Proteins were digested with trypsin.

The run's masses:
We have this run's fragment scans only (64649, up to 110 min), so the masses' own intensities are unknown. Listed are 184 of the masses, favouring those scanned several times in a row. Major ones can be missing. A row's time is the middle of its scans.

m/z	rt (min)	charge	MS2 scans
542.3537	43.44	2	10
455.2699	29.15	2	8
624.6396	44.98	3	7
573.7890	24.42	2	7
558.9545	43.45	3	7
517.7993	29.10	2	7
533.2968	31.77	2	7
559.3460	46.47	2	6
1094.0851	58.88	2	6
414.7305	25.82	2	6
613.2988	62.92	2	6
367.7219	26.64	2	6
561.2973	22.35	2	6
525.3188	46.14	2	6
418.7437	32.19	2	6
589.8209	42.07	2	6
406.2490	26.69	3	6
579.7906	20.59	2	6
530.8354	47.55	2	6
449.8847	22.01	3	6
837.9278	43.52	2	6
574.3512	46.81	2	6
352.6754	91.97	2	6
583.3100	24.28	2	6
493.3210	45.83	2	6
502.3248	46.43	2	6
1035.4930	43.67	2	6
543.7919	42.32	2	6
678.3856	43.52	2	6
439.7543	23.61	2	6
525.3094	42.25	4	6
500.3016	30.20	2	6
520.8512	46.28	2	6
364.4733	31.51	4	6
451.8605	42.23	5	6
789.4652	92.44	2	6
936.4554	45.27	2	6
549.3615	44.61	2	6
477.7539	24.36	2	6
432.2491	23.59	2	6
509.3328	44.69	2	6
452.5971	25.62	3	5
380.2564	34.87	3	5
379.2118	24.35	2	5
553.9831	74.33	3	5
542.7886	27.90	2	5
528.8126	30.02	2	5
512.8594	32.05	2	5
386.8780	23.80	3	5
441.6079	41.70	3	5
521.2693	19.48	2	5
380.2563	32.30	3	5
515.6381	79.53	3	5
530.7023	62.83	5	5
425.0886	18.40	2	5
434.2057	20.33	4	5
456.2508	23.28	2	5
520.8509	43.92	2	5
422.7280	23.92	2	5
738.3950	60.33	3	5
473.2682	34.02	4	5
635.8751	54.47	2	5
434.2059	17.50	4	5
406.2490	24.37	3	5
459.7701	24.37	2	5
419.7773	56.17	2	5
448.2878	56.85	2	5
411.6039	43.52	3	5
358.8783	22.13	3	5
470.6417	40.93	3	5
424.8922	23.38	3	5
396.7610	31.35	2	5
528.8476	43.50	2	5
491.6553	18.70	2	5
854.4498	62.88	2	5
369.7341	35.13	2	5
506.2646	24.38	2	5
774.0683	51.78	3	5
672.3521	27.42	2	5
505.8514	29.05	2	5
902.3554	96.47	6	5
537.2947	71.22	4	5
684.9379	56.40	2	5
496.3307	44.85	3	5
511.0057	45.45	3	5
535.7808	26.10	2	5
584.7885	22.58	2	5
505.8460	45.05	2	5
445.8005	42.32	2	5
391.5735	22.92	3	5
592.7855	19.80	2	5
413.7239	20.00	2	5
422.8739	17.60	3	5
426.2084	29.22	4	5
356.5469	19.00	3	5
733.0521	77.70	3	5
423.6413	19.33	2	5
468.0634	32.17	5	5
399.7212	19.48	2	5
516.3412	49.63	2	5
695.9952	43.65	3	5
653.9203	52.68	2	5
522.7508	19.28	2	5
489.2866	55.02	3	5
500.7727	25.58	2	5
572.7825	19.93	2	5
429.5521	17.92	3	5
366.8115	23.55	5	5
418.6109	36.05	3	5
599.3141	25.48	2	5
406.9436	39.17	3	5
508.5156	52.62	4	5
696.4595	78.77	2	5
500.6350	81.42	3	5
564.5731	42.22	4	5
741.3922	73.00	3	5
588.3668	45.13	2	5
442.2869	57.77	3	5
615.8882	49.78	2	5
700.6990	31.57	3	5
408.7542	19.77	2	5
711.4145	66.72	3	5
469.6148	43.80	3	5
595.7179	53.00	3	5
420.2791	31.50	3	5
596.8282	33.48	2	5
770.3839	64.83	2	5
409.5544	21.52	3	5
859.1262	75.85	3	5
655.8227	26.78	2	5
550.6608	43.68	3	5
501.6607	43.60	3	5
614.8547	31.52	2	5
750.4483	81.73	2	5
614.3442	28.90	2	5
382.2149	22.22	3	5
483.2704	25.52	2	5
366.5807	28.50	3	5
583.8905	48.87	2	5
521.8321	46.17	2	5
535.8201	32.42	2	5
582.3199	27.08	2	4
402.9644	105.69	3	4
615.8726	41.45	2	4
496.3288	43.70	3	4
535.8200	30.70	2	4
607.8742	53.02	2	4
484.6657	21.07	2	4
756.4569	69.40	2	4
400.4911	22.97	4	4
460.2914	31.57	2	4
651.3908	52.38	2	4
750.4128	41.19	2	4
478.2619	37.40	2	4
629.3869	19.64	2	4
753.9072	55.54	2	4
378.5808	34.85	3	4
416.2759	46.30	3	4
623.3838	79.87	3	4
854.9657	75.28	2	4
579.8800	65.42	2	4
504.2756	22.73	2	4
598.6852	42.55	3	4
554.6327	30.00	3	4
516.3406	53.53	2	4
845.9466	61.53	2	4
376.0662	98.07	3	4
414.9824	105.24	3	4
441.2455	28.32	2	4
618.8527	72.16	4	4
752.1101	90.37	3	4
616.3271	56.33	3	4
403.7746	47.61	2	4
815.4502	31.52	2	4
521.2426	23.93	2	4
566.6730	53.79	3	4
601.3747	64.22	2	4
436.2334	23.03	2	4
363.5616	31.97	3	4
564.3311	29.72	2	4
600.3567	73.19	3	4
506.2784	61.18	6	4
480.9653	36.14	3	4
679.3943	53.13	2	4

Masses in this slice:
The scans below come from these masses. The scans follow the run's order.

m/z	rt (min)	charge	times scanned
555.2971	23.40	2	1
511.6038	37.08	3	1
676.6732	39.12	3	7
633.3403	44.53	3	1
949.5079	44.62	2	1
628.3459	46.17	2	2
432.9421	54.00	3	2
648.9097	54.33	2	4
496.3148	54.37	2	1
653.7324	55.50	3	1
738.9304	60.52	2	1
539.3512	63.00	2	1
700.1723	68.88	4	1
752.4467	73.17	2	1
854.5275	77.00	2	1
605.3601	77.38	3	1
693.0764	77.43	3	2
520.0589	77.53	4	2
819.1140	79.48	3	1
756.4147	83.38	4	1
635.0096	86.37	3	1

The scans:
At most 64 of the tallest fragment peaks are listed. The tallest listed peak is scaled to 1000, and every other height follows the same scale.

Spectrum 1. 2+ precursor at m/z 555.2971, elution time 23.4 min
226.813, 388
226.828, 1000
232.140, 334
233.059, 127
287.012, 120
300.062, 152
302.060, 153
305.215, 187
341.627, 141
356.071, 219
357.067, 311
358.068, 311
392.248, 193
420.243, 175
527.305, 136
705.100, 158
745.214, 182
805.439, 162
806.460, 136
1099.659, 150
Plausible peptides: unknown

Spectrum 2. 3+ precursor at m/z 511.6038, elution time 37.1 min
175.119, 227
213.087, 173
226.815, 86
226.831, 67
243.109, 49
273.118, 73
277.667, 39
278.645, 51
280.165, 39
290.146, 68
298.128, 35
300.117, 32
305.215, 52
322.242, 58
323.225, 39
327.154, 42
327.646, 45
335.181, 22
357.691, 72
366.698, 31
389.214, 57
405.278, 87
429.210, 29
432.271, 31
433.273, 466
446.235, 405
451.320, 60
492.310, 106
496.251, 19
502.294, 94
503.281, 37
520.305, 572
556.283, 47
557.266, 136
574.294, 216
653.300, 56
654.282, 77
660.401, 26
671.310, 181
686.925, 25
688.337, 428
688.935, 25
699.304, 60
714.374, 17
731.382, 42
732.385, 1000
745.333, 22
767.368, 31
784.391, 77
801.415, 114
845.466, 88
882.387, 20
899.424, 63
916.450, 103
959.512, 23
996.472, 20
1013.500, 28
Plausible peptides:
  [+304.2071]-QSPDINQGVDR: 0.99
Ions assigned:
175.12	y1
213.09	internal-PD
243.11	internal-NQ
273.12	y2-NH3
278.65	y5-H2O^2
290.15	y2
300.12	internal-SPD
305.22	whole tag
389.21	y3
405.28	a1
429.21	y4-NH3
433.27	b1
446.24	y4
492.31	a2
502.29	b2-H2O
503.28	b2-NH3
520.31	b2
556.28	y5-H2O
557.27	y5-NH3
574.29	y5
671.31	y6-NH3
688.34	y6
714.37	b4-H2O
732.39	b4
784.39	y7-NH3
801.42	y7
845.47	b5
899.42	y8-NH3
916.45	y8
959.51	b6
996.47	y9-NH3
1013.50	y9

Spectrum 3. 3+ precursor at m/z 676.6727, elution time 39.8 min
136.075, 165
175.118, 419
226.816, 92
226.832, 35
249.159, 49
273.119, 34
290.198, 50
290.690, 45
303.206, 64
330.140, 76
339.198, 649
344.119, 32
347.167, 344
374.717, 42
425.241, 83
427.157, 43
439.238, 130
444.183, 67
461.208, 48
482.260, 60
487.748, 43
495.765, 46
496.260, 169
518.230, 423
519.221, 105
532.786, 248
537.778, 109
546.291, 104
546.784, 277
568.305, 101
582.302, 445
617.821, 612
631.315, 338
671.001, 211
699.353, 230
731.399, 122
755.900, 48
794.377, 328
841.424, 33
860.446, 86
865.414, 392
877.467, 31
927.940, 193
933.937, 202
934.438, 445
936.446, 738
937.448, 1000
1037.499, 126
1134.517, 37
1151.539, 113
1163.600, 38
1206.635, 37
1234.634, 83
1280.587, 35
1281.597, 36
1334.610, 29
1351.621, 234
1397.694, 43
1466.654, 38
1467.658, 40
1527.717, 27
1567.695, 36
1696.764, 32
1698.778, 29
Plausible peptides:
  [+304.2071]-RTDAQ[+0.9840]NTAAYIGNGDR: 0.99
Ions assigned:
136.08	imm Y
175.12	y1
273.12	y2-NH3
330.14	y3-NH3
339.20	b3^2
344.12	internal-GNGD
347.17	y3
374.72	b4^2
439.24	b5^2
444.18	y4-NH3
461.21	y4
487.75	b6-NH3^2
496.26	b6^2
518.23	y5
537.78	b7-H2O^2
546.78	b7^2
582.30	b8^2
617.82	b9^2
631.32	y6
671.00	precursor-NH3^3
699.35	b10^2
731.40	b4-NH3
755.90	b11^2
794.38	y7
841.42	b13^2
860.45	b5-NH3
865.41	y8
877.47	b5
936.45	y9
1037.50	y10
1134.52	y11-NH3
1151.54	y11
1163.60	b8
1206.64	a9
1234.63	b9
1280.59	y12
1281.60	y12+i
1351.62	y13
1397.69	b10
1466.65	y14
1467.66	y14+i
1567.70	y15

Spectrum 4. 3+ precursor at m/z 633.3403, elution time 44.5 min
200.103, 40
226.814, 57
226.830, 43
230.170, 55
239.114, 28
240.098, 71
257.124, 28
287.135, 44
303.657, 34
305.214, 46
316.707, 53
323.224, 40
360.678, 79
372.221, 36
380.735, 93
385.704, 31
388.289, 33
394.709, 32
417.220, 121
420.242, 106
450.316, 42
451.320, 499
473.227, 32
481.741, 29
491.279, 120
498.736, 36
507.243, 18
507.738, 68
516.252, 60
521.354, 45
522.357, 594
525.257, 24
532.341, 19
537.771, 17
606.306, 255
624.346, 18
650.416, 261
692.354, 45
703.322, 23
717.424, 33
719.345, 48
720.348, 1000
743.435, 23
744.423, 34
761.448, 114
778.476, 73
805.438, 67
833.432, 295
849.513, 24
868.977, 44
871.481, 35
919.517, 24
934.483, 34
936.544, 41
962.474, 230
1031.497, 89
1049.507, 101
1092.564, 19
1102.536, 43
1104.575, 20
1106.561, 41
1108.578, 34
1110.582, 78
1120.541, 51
Plausible peptides:
  [+304.2071]-DADNLESAQQAK[+304.2071]: 0.99
Ions assigned:
200.10	internal-AQ
257.12	internal-QQ
287.14	internal-SAQ
305.21	whole tag
420.24	b1
451.32	y1
491.28	b2
522.36	y2
606.31	b3
650.42	y3
692.35	a4
703.32	b4-NH3
720.35	b4
761.45	y4-NH3
778.48	y4
805.44	a5
833.43	b5
849.51	y5
919.52	y6-NH3
934.48	a6
936.54	y6
962.47	b6
1031.50	b7-H2O
1049.51	b7
1102.54	b8-H2O
1120.54	b8

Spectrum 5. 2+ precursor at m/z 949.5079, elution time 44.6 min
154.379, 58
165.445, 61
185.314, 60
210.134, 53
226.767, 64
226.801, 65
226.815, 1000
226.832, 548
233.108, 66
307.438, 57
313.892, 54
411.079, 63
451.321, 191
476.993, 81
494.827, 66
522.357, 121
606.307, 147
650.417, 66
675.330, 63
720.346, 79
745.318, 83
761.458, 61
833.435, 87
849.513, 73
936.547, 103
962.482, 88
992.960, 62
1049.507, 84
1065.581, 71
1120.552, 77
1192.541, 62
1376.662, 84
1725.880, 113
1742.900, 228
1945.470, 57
The same neutral mass as scan 4, at another charge and at about the same time. Recurring here: that scan's b6, b7, b8, y1, y2, y3, y5 and y6.
Plausible peptides:
  [+304.2071]-DADNLESAQQAK[+304.2071]: 0.99
Ions assigned:
451.32	y1
522.36	y2
606.31	b3
650.42	y3
720.35	b4
761.46	y4-NH3
833.44	b5
849.51	y5
936.55	y6
962.48	b6
1049.51	b7
1065.58	y7
1120.55	b8
1376.66	b10

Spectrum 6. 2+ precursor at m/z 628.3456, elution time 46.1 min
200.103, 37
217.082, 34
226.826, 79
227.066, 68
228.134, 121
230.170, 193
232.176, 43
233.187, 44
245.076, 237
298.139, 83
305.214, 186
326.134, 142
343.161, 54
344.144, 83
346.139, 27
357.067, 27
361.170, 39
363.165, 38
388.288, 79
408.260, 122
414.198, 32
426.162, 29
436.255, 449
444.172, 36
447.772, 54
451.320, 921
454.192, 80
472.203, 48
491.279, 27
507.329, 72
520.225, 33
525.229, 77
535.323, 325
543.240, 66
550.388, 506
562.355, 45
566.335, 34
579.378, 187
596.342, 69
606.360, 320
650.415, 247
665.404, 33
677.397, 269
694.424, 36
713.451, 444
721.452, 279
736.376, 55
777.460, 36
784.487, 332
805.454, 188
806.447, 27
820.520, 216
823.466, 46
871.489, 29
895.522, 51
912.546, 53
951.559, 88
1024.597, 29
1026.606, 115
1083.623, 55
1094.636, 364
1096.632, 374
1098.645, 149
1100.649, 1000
Plausible peptides:
  EDVQAYVK[+304.2071]: 0.99
Ions assigned:
217.08	a2
227.07	b2-H2O
245.08	b2
305.21	whole tag
326.13	b3-H2O
343.16	internal-DVQ
344.14	b3
363.17	internal-QAY
414.20	internal-DVQA
451.32	y1
454.19	b4-H2O
472.20	b4
525.23	b5-H2O
543.24	b5
550.39	y2
713.45	y3
784.49	y4
895.52	y5-NH3
912.55	y5

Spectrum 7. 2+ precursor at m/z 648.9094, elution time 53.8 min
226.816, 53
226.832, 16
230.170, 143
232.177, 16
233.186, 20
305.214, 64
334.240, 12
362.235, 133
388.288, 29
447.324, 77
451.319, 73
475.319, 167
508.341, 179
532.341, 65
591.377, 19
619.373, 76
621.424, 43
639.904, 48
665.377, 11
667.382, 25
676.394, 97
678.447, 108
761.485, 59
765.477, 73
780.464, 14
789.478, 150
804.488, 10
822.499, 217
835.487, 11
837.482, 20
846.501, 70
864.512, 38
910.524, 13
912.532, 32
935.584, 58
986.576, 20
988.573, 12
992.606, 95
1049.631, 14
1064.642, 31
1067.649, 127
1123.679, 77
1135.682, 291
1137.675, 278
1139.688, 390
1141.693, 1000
Plausible peptides:
  [+304.2071]-GIGSGLGK[+304.2071]: 0.99
Ions assigned:
305.21	whole tag
334.24	a1
362.24	b1
447.32	a2
451.32	y1
475.32	b2
508.34	y2
532.34	b3
591.38	a4
619.37	b4
621.42	y3
639.90	precursor-H2O^2
676.39	b5
678.45	y4
761.49	a6
765.48	y5
789.48	b6
804.49	y6-H2O
822.50	y6
846.50	b7
935.58	y7

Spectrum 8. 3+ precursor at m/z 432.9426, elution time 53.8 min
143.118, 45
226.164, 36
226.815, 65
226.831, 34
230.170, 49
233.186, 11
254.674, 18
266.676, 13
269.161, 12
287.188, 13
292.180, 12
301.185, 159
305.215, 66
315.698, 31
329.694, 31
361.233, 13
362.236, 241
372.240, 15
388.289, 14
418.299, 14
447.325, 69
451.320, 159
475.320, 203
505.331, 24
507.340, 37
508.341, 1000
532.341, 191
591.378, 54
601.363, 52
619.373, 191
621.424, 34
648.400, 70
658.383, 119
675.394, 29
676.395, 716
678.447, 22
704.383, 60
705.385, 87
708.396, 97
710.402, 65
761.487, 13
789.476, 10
The same neutral mass as scan 7, at another charge and at about the same time. The peaks in common include scan 7's b3, b4, b5, b6, y1, y2, y3 and y4.
Plausible peptides:
  [+304.2071]-GIGSGLGK[+304.2071]: 0.99
Ions assigned:
226.16	y1^2
254.67	y2^2
305.22	whole tag
362.24	b1
447.33	a2
451.32	y1
475.32	b2
508.34	y2
532.34	b3
591.38	a4
601.36	b4-H2O
619.37	b4
621.42	y3
648.40	a5
658.38	b5-H2O
676.40	b5
678.45	y4
761.49	a6
789.48	b6

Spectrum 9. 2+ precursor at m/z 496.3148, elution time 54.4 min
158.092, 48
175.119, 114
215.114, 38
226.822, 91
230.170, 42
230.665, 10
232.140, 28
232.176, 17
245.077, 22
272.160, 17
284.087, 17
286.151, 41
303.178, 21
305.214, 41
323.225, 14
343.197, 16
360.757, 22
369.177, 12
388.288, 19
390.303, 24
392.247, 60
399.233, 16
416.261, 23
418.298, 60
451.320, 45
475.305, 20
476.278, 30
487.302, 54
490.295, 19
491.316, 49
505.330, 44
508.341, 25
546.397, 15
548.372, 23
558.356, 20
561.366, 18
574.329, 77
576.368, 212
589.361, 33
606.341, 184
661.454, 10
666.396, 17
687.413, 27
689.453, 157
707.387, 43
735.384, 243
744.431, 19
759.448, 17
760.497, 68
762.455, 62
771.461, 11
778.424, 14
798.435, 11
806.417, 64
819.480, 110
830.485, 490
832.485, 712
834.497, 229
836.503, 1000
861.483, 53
Plausible peptides:
  [+304.2071]-LSALAGR: 0.99
Ions assigned:
158.09	y1-NH3
175.12	y1
215.11	y2-NH3
232.14	y2
272.16	internal-SAL
286.15	y3-NH3
303.18	y3
305.21	whole tag
343.20	internal-SALA
390.30	a1
399.23	y4-NH3
416.26	y4
418.30	b1
487.30	y5
505.33	b2
548.37	a3
558.36	b3-H2O
574.33	y6
576.37	b3
661.45	a4
689.45	b4

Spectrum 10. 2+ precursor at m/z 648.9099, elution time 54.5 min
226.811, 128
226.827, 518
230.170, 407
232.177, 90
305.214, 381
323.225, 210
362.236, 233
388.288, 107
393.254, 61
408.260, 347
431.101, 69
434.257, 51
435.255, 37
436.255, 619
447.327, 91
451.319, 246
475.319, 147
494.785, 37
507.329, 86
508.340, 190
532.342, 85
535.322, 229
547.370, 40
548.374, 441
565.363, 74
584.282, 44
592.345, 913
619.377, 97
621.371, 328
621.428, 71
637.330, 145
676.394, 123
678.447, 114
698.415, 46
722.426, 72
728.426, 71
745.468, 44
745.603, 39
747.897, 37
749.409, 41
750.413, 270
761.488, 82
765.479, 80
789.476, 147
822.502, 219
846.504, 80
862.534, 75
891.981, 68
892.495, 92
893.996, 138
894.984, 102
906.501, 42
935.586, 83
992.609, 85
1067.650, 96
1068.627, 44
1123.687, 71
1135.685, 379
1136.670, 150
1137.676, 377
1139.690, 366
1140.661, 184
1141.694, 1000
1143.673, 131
The same neutral mass as scan 8, in a different charge state. Recurring here: that scan's b3, b4, b5, b6, y1, y2, y3 and y4.
Plausible peptides:
  [+304.2071]-GIGSGLGK[+304.2071]: 0.99
Ions assigned:
305.21	whole tag
362.24	b1
447.33	a2
451.32	y1
475.32	b2
508.34	y2
532.34	b3
619.38	b4
621.43	y3
676.39	b5
678.45	y4
761.49	a6
765.48	y5
789.48	b6
822.50	y6
846.50	b7
935.59	y7

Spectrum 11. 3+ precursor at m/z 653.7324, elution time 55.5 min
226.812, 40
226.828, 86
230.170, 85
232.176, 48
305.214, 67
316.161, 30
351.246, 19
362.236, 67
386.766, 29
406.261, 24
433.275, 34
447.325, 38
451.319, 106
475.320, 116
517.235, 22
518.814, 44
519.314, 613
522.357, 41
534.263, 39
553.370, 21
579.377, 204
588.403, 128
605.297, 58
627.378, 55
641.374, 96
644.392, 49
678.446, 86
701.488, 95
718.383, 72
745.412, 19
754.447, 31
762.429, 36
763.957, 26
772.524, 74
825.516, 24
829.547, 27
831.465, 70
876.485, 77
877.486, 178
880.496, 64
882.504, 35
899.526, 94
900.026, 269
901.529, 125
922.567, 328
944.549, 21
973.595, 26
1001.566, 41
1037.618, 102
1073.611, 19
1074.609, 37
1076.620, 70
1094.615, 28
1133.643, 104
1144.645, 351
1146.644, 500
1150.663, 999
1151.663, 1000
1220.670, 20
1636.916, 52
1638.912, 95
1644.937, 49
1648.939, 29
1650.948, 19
Plausible peptides:
  [+304.2071]-QK[+304.2071]GDPFVGAK[+304.2071]: 0.99
Ions assigned:
305.21	whole tag
433.28	b1
451.32	y1
519.31	b4^2
522.36	y2
579.38	y3
641.37	b6^2
678.45	y4
763.96	y9^2
825.52	y5
922.57	y6
1037.62	b4
1094.62	y8
Likely co-fragmented peptide: [+304.2071]-GIILAGGSGTR (2+), giving b2 475.32, y6 534.26, b3 588.40, y7 605.30, b4 701.49, y8 718.38, b5 772.52, b6 829.55, y9 831.47, y10 944.55, b8 973.60

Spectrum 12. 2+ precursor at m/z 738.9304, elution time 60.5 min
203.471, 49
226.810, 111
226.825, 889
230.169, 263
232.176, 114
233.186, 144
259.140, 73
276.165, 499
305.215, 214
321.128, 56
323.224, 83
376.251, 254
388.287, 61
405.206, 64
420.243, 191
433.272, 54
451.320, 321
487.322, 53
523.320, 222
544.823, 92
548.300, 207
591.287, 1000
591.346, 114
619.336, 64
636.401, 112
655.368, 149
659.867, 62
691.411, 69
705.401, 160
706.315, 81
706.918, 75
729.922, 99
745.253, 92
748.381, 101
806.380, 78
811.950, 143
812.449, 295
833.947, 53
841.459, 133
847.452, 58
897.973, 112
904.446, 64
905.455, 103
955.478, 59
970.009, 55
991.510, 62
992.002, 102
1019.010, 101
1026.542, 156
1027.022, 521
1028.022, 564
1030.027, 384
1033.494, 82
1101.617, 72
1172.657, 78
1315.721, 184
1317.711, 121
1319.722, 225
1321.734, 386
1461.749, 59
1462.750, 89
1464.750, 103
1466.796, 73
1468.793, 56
Plausible peptides: unidentified
Several fragments fit a peptide of similar m/z: [+304.2071]-DQAEK[+304.2071]EVVDWETR (3+), giving y2 276.17, b2 548.30, y4 591.29, b3 619.34, y5 706.32, b4 748.38, y7 904.45, y8 1033.49

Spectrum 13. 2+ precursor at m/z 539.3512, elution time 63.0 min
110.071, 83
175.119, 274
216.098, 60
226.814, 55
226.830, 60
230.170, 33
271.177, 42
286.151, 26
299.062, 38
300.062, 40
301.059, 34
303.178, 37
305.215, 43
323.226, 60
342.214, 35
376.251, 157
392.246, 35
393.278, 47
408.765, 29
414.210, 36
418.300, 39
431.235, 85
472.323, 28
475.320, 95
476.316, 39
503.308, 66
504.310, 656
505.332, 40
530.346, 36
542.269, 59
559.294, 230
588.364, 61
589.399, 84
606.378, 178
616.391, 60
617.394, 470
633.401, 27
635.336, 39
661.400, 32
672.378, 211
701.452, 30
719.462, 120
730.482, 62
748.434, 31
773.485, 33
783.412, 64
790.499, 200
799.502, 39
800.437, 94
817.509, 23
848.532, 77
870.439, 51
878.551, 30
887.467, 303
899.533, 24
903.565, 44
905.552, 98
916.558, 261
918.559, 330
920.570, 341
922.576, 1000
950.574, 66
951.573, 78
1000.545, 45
Plausible peptides:
  [+304.2071]-SLTIAIR: 0.90
Ions assigned:
175.12	y1
271.18	y2-NH3
305.22	whole tag
342.21	y3-NH3
392.25	b1
472.32	y4
505.33	b2
530.35	precursor-H2O^2
588.36	b3-H2O
606.38	b3
701.45	b4-H2O
719.46	b4
790.50	b5
Likely co-fragmented peptide: [+304.2071]-AQLLSQIQQQR (3+), giving y2 303.18, y3 431.24, b2 504.31, y4 559.29, b3 617.39, y5 672.38, b4 730.48, y6 800.44, b5 817.51, y7 887.47

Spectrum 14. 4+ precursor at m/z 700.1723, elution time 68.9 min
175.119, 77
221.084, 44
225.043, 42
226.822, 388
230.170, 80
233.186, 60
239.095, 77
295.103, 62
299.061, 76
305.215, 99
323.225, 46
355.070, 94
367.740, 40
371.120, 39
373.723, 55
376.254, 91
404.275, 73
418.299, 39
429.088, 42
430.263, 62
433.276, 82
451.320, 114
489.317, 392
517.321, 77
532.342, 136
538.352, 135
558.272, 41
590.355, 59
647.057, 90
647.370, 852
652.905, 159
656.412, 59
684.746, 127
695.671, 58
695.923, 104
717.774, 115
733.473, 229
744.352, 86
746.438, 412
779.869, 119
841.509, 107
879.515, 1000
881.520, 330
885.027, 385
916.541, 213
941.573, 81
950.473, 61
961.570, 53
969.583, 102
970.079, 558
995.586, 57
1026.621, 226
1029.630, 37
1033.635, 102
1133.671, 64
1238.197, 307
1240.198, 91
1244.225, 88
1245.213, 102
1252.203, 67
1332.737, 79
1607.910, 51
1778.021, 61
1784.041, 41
Plausible peptides:
  [+304.2071]-AGVDVLGISTDK[+304.2071]PEK[+304.2071]LSR: 0.99
Ions assigned:
175.12	y1
305.22	whole tag
376.25	b1
404.28	y4^2
433.28	b2
489.32	y7^3
517.32	y6^2
532.34	b3
590.36	y10^3
647.06	y12^3
647.37	b4
684.75	y13^3
695.67	precursor-H2O^4
695.92	precursor-NH3^4
717.77	y14^3
733.47	y7^2
746.44	b5
841.51	y9^2
885.03	y10^2
916.54	b7
941.57	y11^2
961.57	y12-NH3^2
970.08	y12^2
1026.62	y13^2
1029.63	b8
1033.64	y6
1133.67	y15^2
1332.74	b11

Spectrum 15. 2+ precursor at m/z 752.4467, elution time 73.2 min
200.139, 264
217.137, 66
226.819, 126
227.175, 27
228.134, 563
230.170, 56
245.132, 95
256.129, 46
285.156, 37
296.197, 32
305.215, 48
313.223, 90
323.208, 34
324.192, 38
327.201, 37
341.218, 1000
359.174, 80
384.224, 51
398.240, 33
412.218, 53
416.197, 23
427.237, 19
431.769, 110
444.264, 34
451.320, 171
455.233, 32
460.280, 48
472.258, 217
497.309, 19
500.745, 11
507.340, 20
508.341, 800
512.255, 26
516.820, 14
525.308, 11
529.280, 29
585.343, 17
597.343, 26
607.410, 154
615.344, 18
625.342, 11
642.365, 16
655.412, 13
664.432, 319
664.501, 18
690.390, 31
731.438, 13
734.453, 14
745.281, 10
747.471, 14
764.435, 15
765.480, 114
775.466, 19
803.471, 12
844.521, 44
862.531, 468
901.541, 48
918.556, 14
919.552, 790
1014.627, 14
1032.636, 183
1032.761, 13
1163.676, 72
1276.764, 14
Plausible peptides:
  NILMIGPTGVGK[+304.2071]: 0.99
Ions assigned:
200.14	a2
217.14	internal-LM-CO
227.18	internal-IL
228.13	b2
245.13	internal-LM
256.13	internal-GPT
305.22	whole tag
313.22	a3
323.21	b3-H2O
324.19	b3-NH3
341.22	b3
412.22	internal-PTGVG
431.77	y6^2
444.26	a4
451.32	y1
455.23	b4-NH3
460.28	y7^2
472.26	b4
508.34	y2
516.82	y8^2
585.34	b5
607.41	y3
625.34	b6-NH3
642.37	b6
664.43	y4
747.47	y5-H2O
765.48	y5
844.52	y6-H2O
862.53	y6
901.54	y7-H2O
919.55	y7
1014.63	y8-H2O
1032.64	y8
1163.68	y9
1276.76	y10

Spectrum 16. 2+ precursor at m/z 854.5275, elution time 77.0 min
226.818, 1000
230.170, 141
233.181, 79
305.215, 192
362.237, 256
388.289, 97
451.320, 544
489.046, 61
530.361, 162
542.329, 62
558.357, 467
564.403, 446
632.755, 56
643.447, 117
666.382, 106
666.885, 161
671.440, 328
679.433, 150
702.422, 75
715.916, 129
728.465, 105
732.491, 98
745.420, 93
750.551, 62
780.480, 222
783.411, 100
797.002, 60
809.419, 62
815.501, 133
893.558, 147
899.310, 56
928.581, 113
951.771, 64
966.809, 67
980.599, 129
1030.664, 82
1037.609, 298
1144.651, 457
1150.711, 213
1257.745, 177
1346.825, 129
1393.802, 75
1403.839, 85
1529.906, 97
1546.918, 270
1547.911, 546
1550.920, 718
Plausible peptides:
  [+304.2071]-GPVIGSLTDIK[+304.2071]: 0.99
Ions assigned:
305.22	whole tag
362.24	b1
451.32	y1
530.36	a3
558.36	b3
564.40	y2
643.45	a4
671.44	b4
679.43	y3
728.47	b5
780.48	y4
815.50	b6
893.56	y5
928.58	b7
980.60	y6
1037.61	y7
1144.65	b9
1150.71	y8
1257.75	b10
1346.83	y10

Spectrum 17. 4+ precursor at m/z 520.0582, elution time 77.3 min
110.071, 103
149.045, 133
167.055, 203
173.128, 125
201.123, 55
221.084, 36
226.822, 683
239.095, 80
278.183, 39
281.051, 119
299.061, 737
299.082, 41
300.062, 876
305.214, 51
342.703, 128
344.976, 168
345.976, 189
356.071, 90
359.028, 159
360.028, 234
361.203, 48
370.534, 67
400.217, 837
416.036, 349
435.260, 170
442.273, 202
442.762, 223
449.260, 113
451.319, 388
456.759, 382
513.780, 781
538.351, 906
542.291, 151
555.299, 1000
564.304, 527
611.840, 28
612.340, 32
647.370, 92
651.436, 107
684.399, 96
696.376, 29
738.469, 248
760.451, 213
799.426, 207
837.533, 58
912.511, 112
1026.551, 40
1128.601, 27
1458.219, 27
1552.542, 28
Plausible peptides:
  [+304.2071]-HLEDLNTLVSLSK[+304.2071]: 0.99
Ions assigned:
110.07	imm H
173.13	internal-SL-CO
201.12	internal-SL
278.18	b2^2
305.21	whole tag
342.70	b3^2
400.22	b4^2
442.27	b1
451.32	y1
456.76	b5^2
513.78	b6^2
538.35	y2
555.30	b7-H2O^2
564.30	b7^2
611.84	b8-H2O^2
612.34	b8-H2O^2+i
651.44	y3
684.40	b3
738.47	y4
799.43	b4
837.53	y5
912.51	b5
1026.55	b6

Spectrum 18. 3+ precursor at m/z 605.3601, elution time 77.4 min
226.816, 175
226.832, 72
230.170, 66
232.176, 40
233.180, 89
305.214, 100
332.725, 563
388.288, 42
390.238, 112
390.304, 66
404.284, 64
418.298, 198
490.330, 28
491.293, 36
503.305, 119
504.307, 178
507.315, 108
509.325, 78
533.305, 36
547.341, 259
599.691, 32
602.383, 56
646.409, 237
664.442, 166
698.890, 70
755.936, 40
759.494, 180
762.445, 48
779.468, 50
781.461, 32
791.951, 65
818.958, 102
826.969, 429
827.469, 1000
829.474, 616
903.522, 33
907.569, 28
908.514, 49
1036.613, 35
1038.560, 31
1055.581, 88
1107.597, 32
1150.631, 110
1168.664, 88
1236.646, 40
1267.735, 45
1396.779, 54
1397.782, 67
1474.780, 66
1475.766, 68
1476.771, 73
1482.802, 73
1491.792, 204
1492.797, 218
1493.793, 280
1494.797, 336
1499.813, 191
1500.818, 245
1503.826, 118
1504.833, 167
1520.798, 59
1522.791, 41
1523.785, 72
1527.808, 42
Plausible peptides:
  [+304.2071]-LEVLFEDGK[+304.2071]R: 0.99
Ions assigned:
305.21	whole tag
332.73	y3^2
390.24	y4^2
390.30	a1
418.30	b1
547.34	b2
599.69	precursor-NH3^3
646.41	b3
664.44	y3
698.89	y9^2
759.49	b4
762.45	y4-NH3
779.47	y4
908.51	y5
1038.56	y6-NH3
1055.58	y6
1150.63	b7
1168.66	y7
1267.74	y8
1396.78	y9
1397.78	y9+i

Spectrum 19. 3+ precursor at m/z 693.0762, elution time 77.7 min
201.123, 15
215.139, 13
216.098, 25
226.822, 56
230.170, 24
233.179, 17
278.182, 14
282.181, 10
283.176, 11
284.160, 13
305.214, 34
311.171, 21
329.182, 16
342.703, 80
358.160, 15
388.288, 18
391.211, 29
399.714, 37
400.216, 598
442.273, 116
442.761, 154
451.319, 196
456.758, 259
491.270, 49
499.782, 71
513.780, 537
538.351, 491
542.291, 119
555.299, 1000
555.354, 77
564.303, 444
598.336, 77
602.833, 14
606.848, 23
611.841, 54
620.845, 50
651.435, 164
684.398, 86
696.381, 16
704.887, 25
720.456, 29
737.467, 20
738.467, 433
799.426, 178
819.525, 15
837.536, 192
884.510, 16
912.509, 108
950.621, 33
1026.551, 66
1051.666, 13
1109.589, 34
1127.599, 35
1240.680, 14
Same neutral mass as scan 17, in a different charge state and at about the same time. Recurring here: that scan's b6, b6^2, b7^2, y1, y2, y3, y4 and y5.
Plausible peptides:
  [+304.2071]-HLEDLNTLVSLSK[+304.2071]: 0.99
Ions assigned:
201.12	internal-SL
215.14	internal-TL
216.10	internal-NT
278.18	b2^2
305.21	whole tag
311.17	internal-LNT-H2O
329.18	internal-LNT
342.70	b3^2
358.16	internal-LED
391.21	b4-H2O^2
400.22	b4^2
442.27	b1
451.32	y1
456.76	b5^2
513.78	b6^2
538.35	y2
555.30	b7-H2O^2
555.35	b2
564.30	b7^2
611.84	b8-H2O^2
620.85	b8^2
651.44	y3
684.40	b3
704.89	b10-H2O^2
720.46	y4-H2O
738.47	y4
799.43	b4
819.53	y5-H2O
837.54	y5
884.51	a5
912.51	b5
950.62	y6
1026.55	b6
1051.67	y7
1109.59	b7-H2O
1127.60	b7
1240.68	b8

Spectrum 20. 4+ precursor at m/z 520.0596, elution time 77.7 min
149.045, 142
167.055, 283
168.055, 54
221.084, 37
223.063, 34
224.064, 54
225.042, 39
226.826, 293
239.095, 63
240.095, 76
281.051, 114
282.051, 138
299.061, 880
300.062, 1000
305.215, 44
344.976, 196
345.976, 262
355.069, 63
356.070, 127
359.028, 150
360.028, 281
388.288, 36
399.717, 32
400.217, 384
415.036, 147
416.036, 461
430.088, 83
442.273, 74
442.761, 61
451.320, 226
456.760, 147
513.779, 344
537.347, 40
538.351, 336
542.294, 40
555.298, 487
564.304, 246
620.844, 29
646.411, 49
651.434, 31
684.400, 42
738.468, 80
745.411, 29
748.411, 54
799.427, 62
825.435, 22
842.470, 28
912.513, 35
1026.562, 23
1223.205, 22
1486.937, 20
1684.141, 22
Same neutral mass as scan 19, in a different charge state and at about the same time. Shared peaks include scan 19's b6, b6^2, b7^2, b8^2, y1, y2, y3 and y4.
Plausible peptides:
  [+304.2071]-HLEDLNTLVSLSK[+304.2071]: 0.99
Ions assigned:
305.22	whole tag
400.22	b4^2
442.27	b1
451.32	y1
456.76	b5^2
513.78	b6^2
537.35	b2-H2O
538.35	y2
555.30	b7-H2O^2
564.30	b7^2
620.84	b8^2
651.43	y3
684.40	b3
738.47	y4
799.43	b4
912.51	b5
1026.56	b6

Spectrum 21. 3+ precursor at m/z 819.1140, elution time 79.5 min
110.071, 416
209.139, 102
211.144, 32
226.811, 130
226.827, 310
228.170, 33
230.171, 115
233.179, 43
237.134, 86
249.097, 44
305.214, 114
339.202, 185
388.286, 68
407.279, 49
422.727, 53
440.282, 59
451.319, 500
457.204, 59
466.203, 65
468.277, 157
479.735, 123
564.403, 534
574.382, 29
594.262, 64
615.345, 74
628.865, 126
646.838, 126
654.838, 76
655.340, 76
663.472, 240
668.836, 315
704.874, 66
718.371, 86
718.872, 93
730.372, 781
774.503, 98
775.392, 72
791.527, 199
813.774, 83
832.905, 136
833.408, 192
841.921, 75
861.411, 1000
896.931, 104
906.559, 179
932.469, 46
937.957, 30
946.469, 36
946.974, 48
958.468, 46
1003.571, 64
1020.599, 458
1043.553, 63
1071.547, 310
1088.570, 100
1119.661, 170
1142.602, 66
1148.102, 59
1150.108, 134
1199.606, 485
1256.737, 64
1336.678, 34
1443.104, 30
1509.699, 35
Plausible peptides:
  [+304.2071]-YFDMPLQHVNDQVLK[+304.2071]: 0.99
Ions assigned:
110.07	imm H
209.14	internal-HV-CO
211.14	internal-PL
237.13	internal-HV
305.21	whole tag
339.20	internal-PLQ
440.28	a1
451.32	y1
457.20	internal-VNDQ
466.20	internal-HVND
468.28	b1
564.40	y2
615.35	b2
628.87	y8^2
663.47	y3
668.84	b8^2
718.37	b9^2
718.87	b9^2+i
730.37	b3
774.50	y4-NH3
775.39	b10^2
791.53	y4
832.91	b11^2
833.41	b11^2+i
861.41	b4
896.93	b12^2
906.56	y5
937.96	b13-NH3^2
946.47	b13^2
946.97	b13^2+i
958.47	b5
1003.57	y6-NH3
1020.60	y6
1043.55	a6
1071.55	b6
1119.66	y7
1199.61	b7
1256.74	y8

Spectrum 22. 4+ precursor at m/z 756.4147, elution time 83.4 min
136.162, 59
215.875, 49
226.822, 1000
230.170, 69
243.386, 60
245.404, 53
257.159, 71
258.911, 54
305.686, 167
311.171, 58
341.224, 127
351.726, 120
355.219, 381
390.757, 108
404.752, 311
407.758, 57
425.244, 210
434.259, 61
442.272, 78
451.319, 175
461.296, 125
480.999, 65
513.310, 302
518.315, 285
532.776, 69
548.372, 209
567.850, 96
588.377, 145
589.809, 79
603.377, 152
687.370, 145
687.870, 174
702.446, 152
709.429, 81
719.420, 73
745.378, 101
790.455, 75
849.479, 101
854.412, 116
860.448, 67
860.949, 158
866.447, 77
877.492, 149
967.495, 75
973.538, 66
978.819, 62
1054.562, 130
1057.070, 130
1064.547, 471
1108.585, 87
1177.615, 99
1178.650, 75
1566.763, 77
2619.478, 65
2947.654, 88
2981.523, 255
Plausible peptides:
  [+304.2071]-HAPVVLNVSALEDPVNWSAMHK[+304.2071]: 0.99
Ions assigned:
257.16	b2^2
305.69	b3^2
311.17	internal-PVN
355.22	b4^2
404.75	b5^2
442.27	b1
451.32	y1
461.30	b6^2
513.31	b2
518.32	b7^2
567.85	b8^2
588.38	y2
687.37	y9^2
687.87	y9^2+i
709.43	b4
719.42	y3
790.46	y4
877.49	y5
1108.59	b18-NH3^2
1177.62	y7

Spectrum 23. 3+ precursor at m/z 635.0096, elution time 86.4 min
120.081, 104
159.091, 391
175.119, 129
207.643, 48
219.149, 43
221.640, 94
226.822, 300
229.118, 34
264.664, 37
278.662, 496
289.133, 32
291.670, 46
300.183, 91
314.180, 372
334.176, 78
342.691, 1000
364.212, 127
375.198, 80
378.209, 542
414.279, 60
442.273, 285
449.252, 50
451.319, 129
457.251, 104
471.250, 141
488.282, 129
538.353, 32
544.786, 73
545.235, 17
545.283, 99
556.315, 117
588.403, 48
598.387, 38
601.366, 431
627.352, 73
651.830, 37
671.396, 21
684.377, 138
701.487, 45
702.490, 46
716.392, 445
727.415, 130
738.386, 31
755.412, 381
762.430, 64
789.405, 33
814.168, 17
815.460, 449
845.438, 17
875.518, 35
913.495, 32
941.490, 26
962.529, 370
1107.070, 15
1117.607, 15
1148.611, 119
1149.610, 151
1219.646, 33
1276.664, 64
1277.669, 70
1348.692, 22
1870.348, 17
Plausible peptides:
  [+304.2071]-HNAGAWFVDLLAER: 0.99
Ions assigned:
120.08	imm F
159.09	imm W
175.12	y1
221.64	b1^2
229.12	internal-DL
278.66	b2^2
314.18	b3^2
334.18	b4-NH3^2
342.69	b4^2
375.20	y3
378.21	b5^2
414.28	a1
442.27	b1
471.25	b6^2
488.28	y4
544.79	b7^2
556.32	b2
601.37	y5
627.35	b3
651.83	b9^2
684.38	b4
716.39	y6
727.42	a5
738.39	b5-NH3
755.41	b5
815.46	y7
913.50	a6
941.49	b6
962.53	y8
1148.61	y9
1149.61	y9+i
1219.65	y10
1276.66	y11
1277.67	y11+i

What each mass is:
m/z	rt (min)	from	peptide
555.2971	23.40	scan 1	no label
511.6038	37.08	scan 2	[+304.2071]-QSPDINQGVDR
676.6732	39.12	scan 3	[+304.2071]-RTDAQ[+0.9840]NTAAYIGNGDR
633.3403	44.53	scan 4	[+304.2071]-DADNLESAQQAK[+304.2071]
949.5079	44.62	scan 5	[+304.2071]-DADNLESAQQAK[+304.2071]
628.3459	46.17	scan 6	EDVQAYVK[+304.2071]
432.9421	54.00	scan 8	[+304.2071]-GIGSGLGK[+304.2071]
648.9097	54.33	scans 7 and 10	[+304.2071]-GIGSGLGK[+304.2071]
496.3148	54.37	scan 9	[+304.2071]-LSALAGR
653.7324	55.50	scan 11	[+304.2071]-QK[+304.2071]GDPFVGAK[+304.2071]
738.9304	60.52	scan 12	no label
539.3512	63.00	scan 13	[+304.2071]-SLTIAIR
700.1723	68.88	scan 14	[+304.2071]-AGVDVLGISTDK[+304.2071]PEK[+304.2071]LSR
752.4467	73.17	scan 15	NILMIGPTGVGK[+304.2071]
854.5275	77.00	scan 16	[+304.2071]-GPVIGSLTDIK[+304.2071]
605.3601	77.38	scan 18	[+304.2071]-LEVLFEDGK[+304.2071]R
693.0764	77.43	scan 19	[+304.2071]-HLEDLNTLVSLSK[+304.2071]
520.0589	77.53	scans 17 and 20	[+304.2071]-HLEDLNTLVSLSK[+304.2071]
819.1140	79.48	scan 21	[+304.2071]-YFDMPLQHVNDQVLK[+304.2071]
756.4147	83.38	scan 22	[+304.2071]-HAPVVLNVSALEDPVNWSAMHK[+304.2071]
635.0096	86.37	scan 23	[+304.2071]-HNAGAWFVDLLAER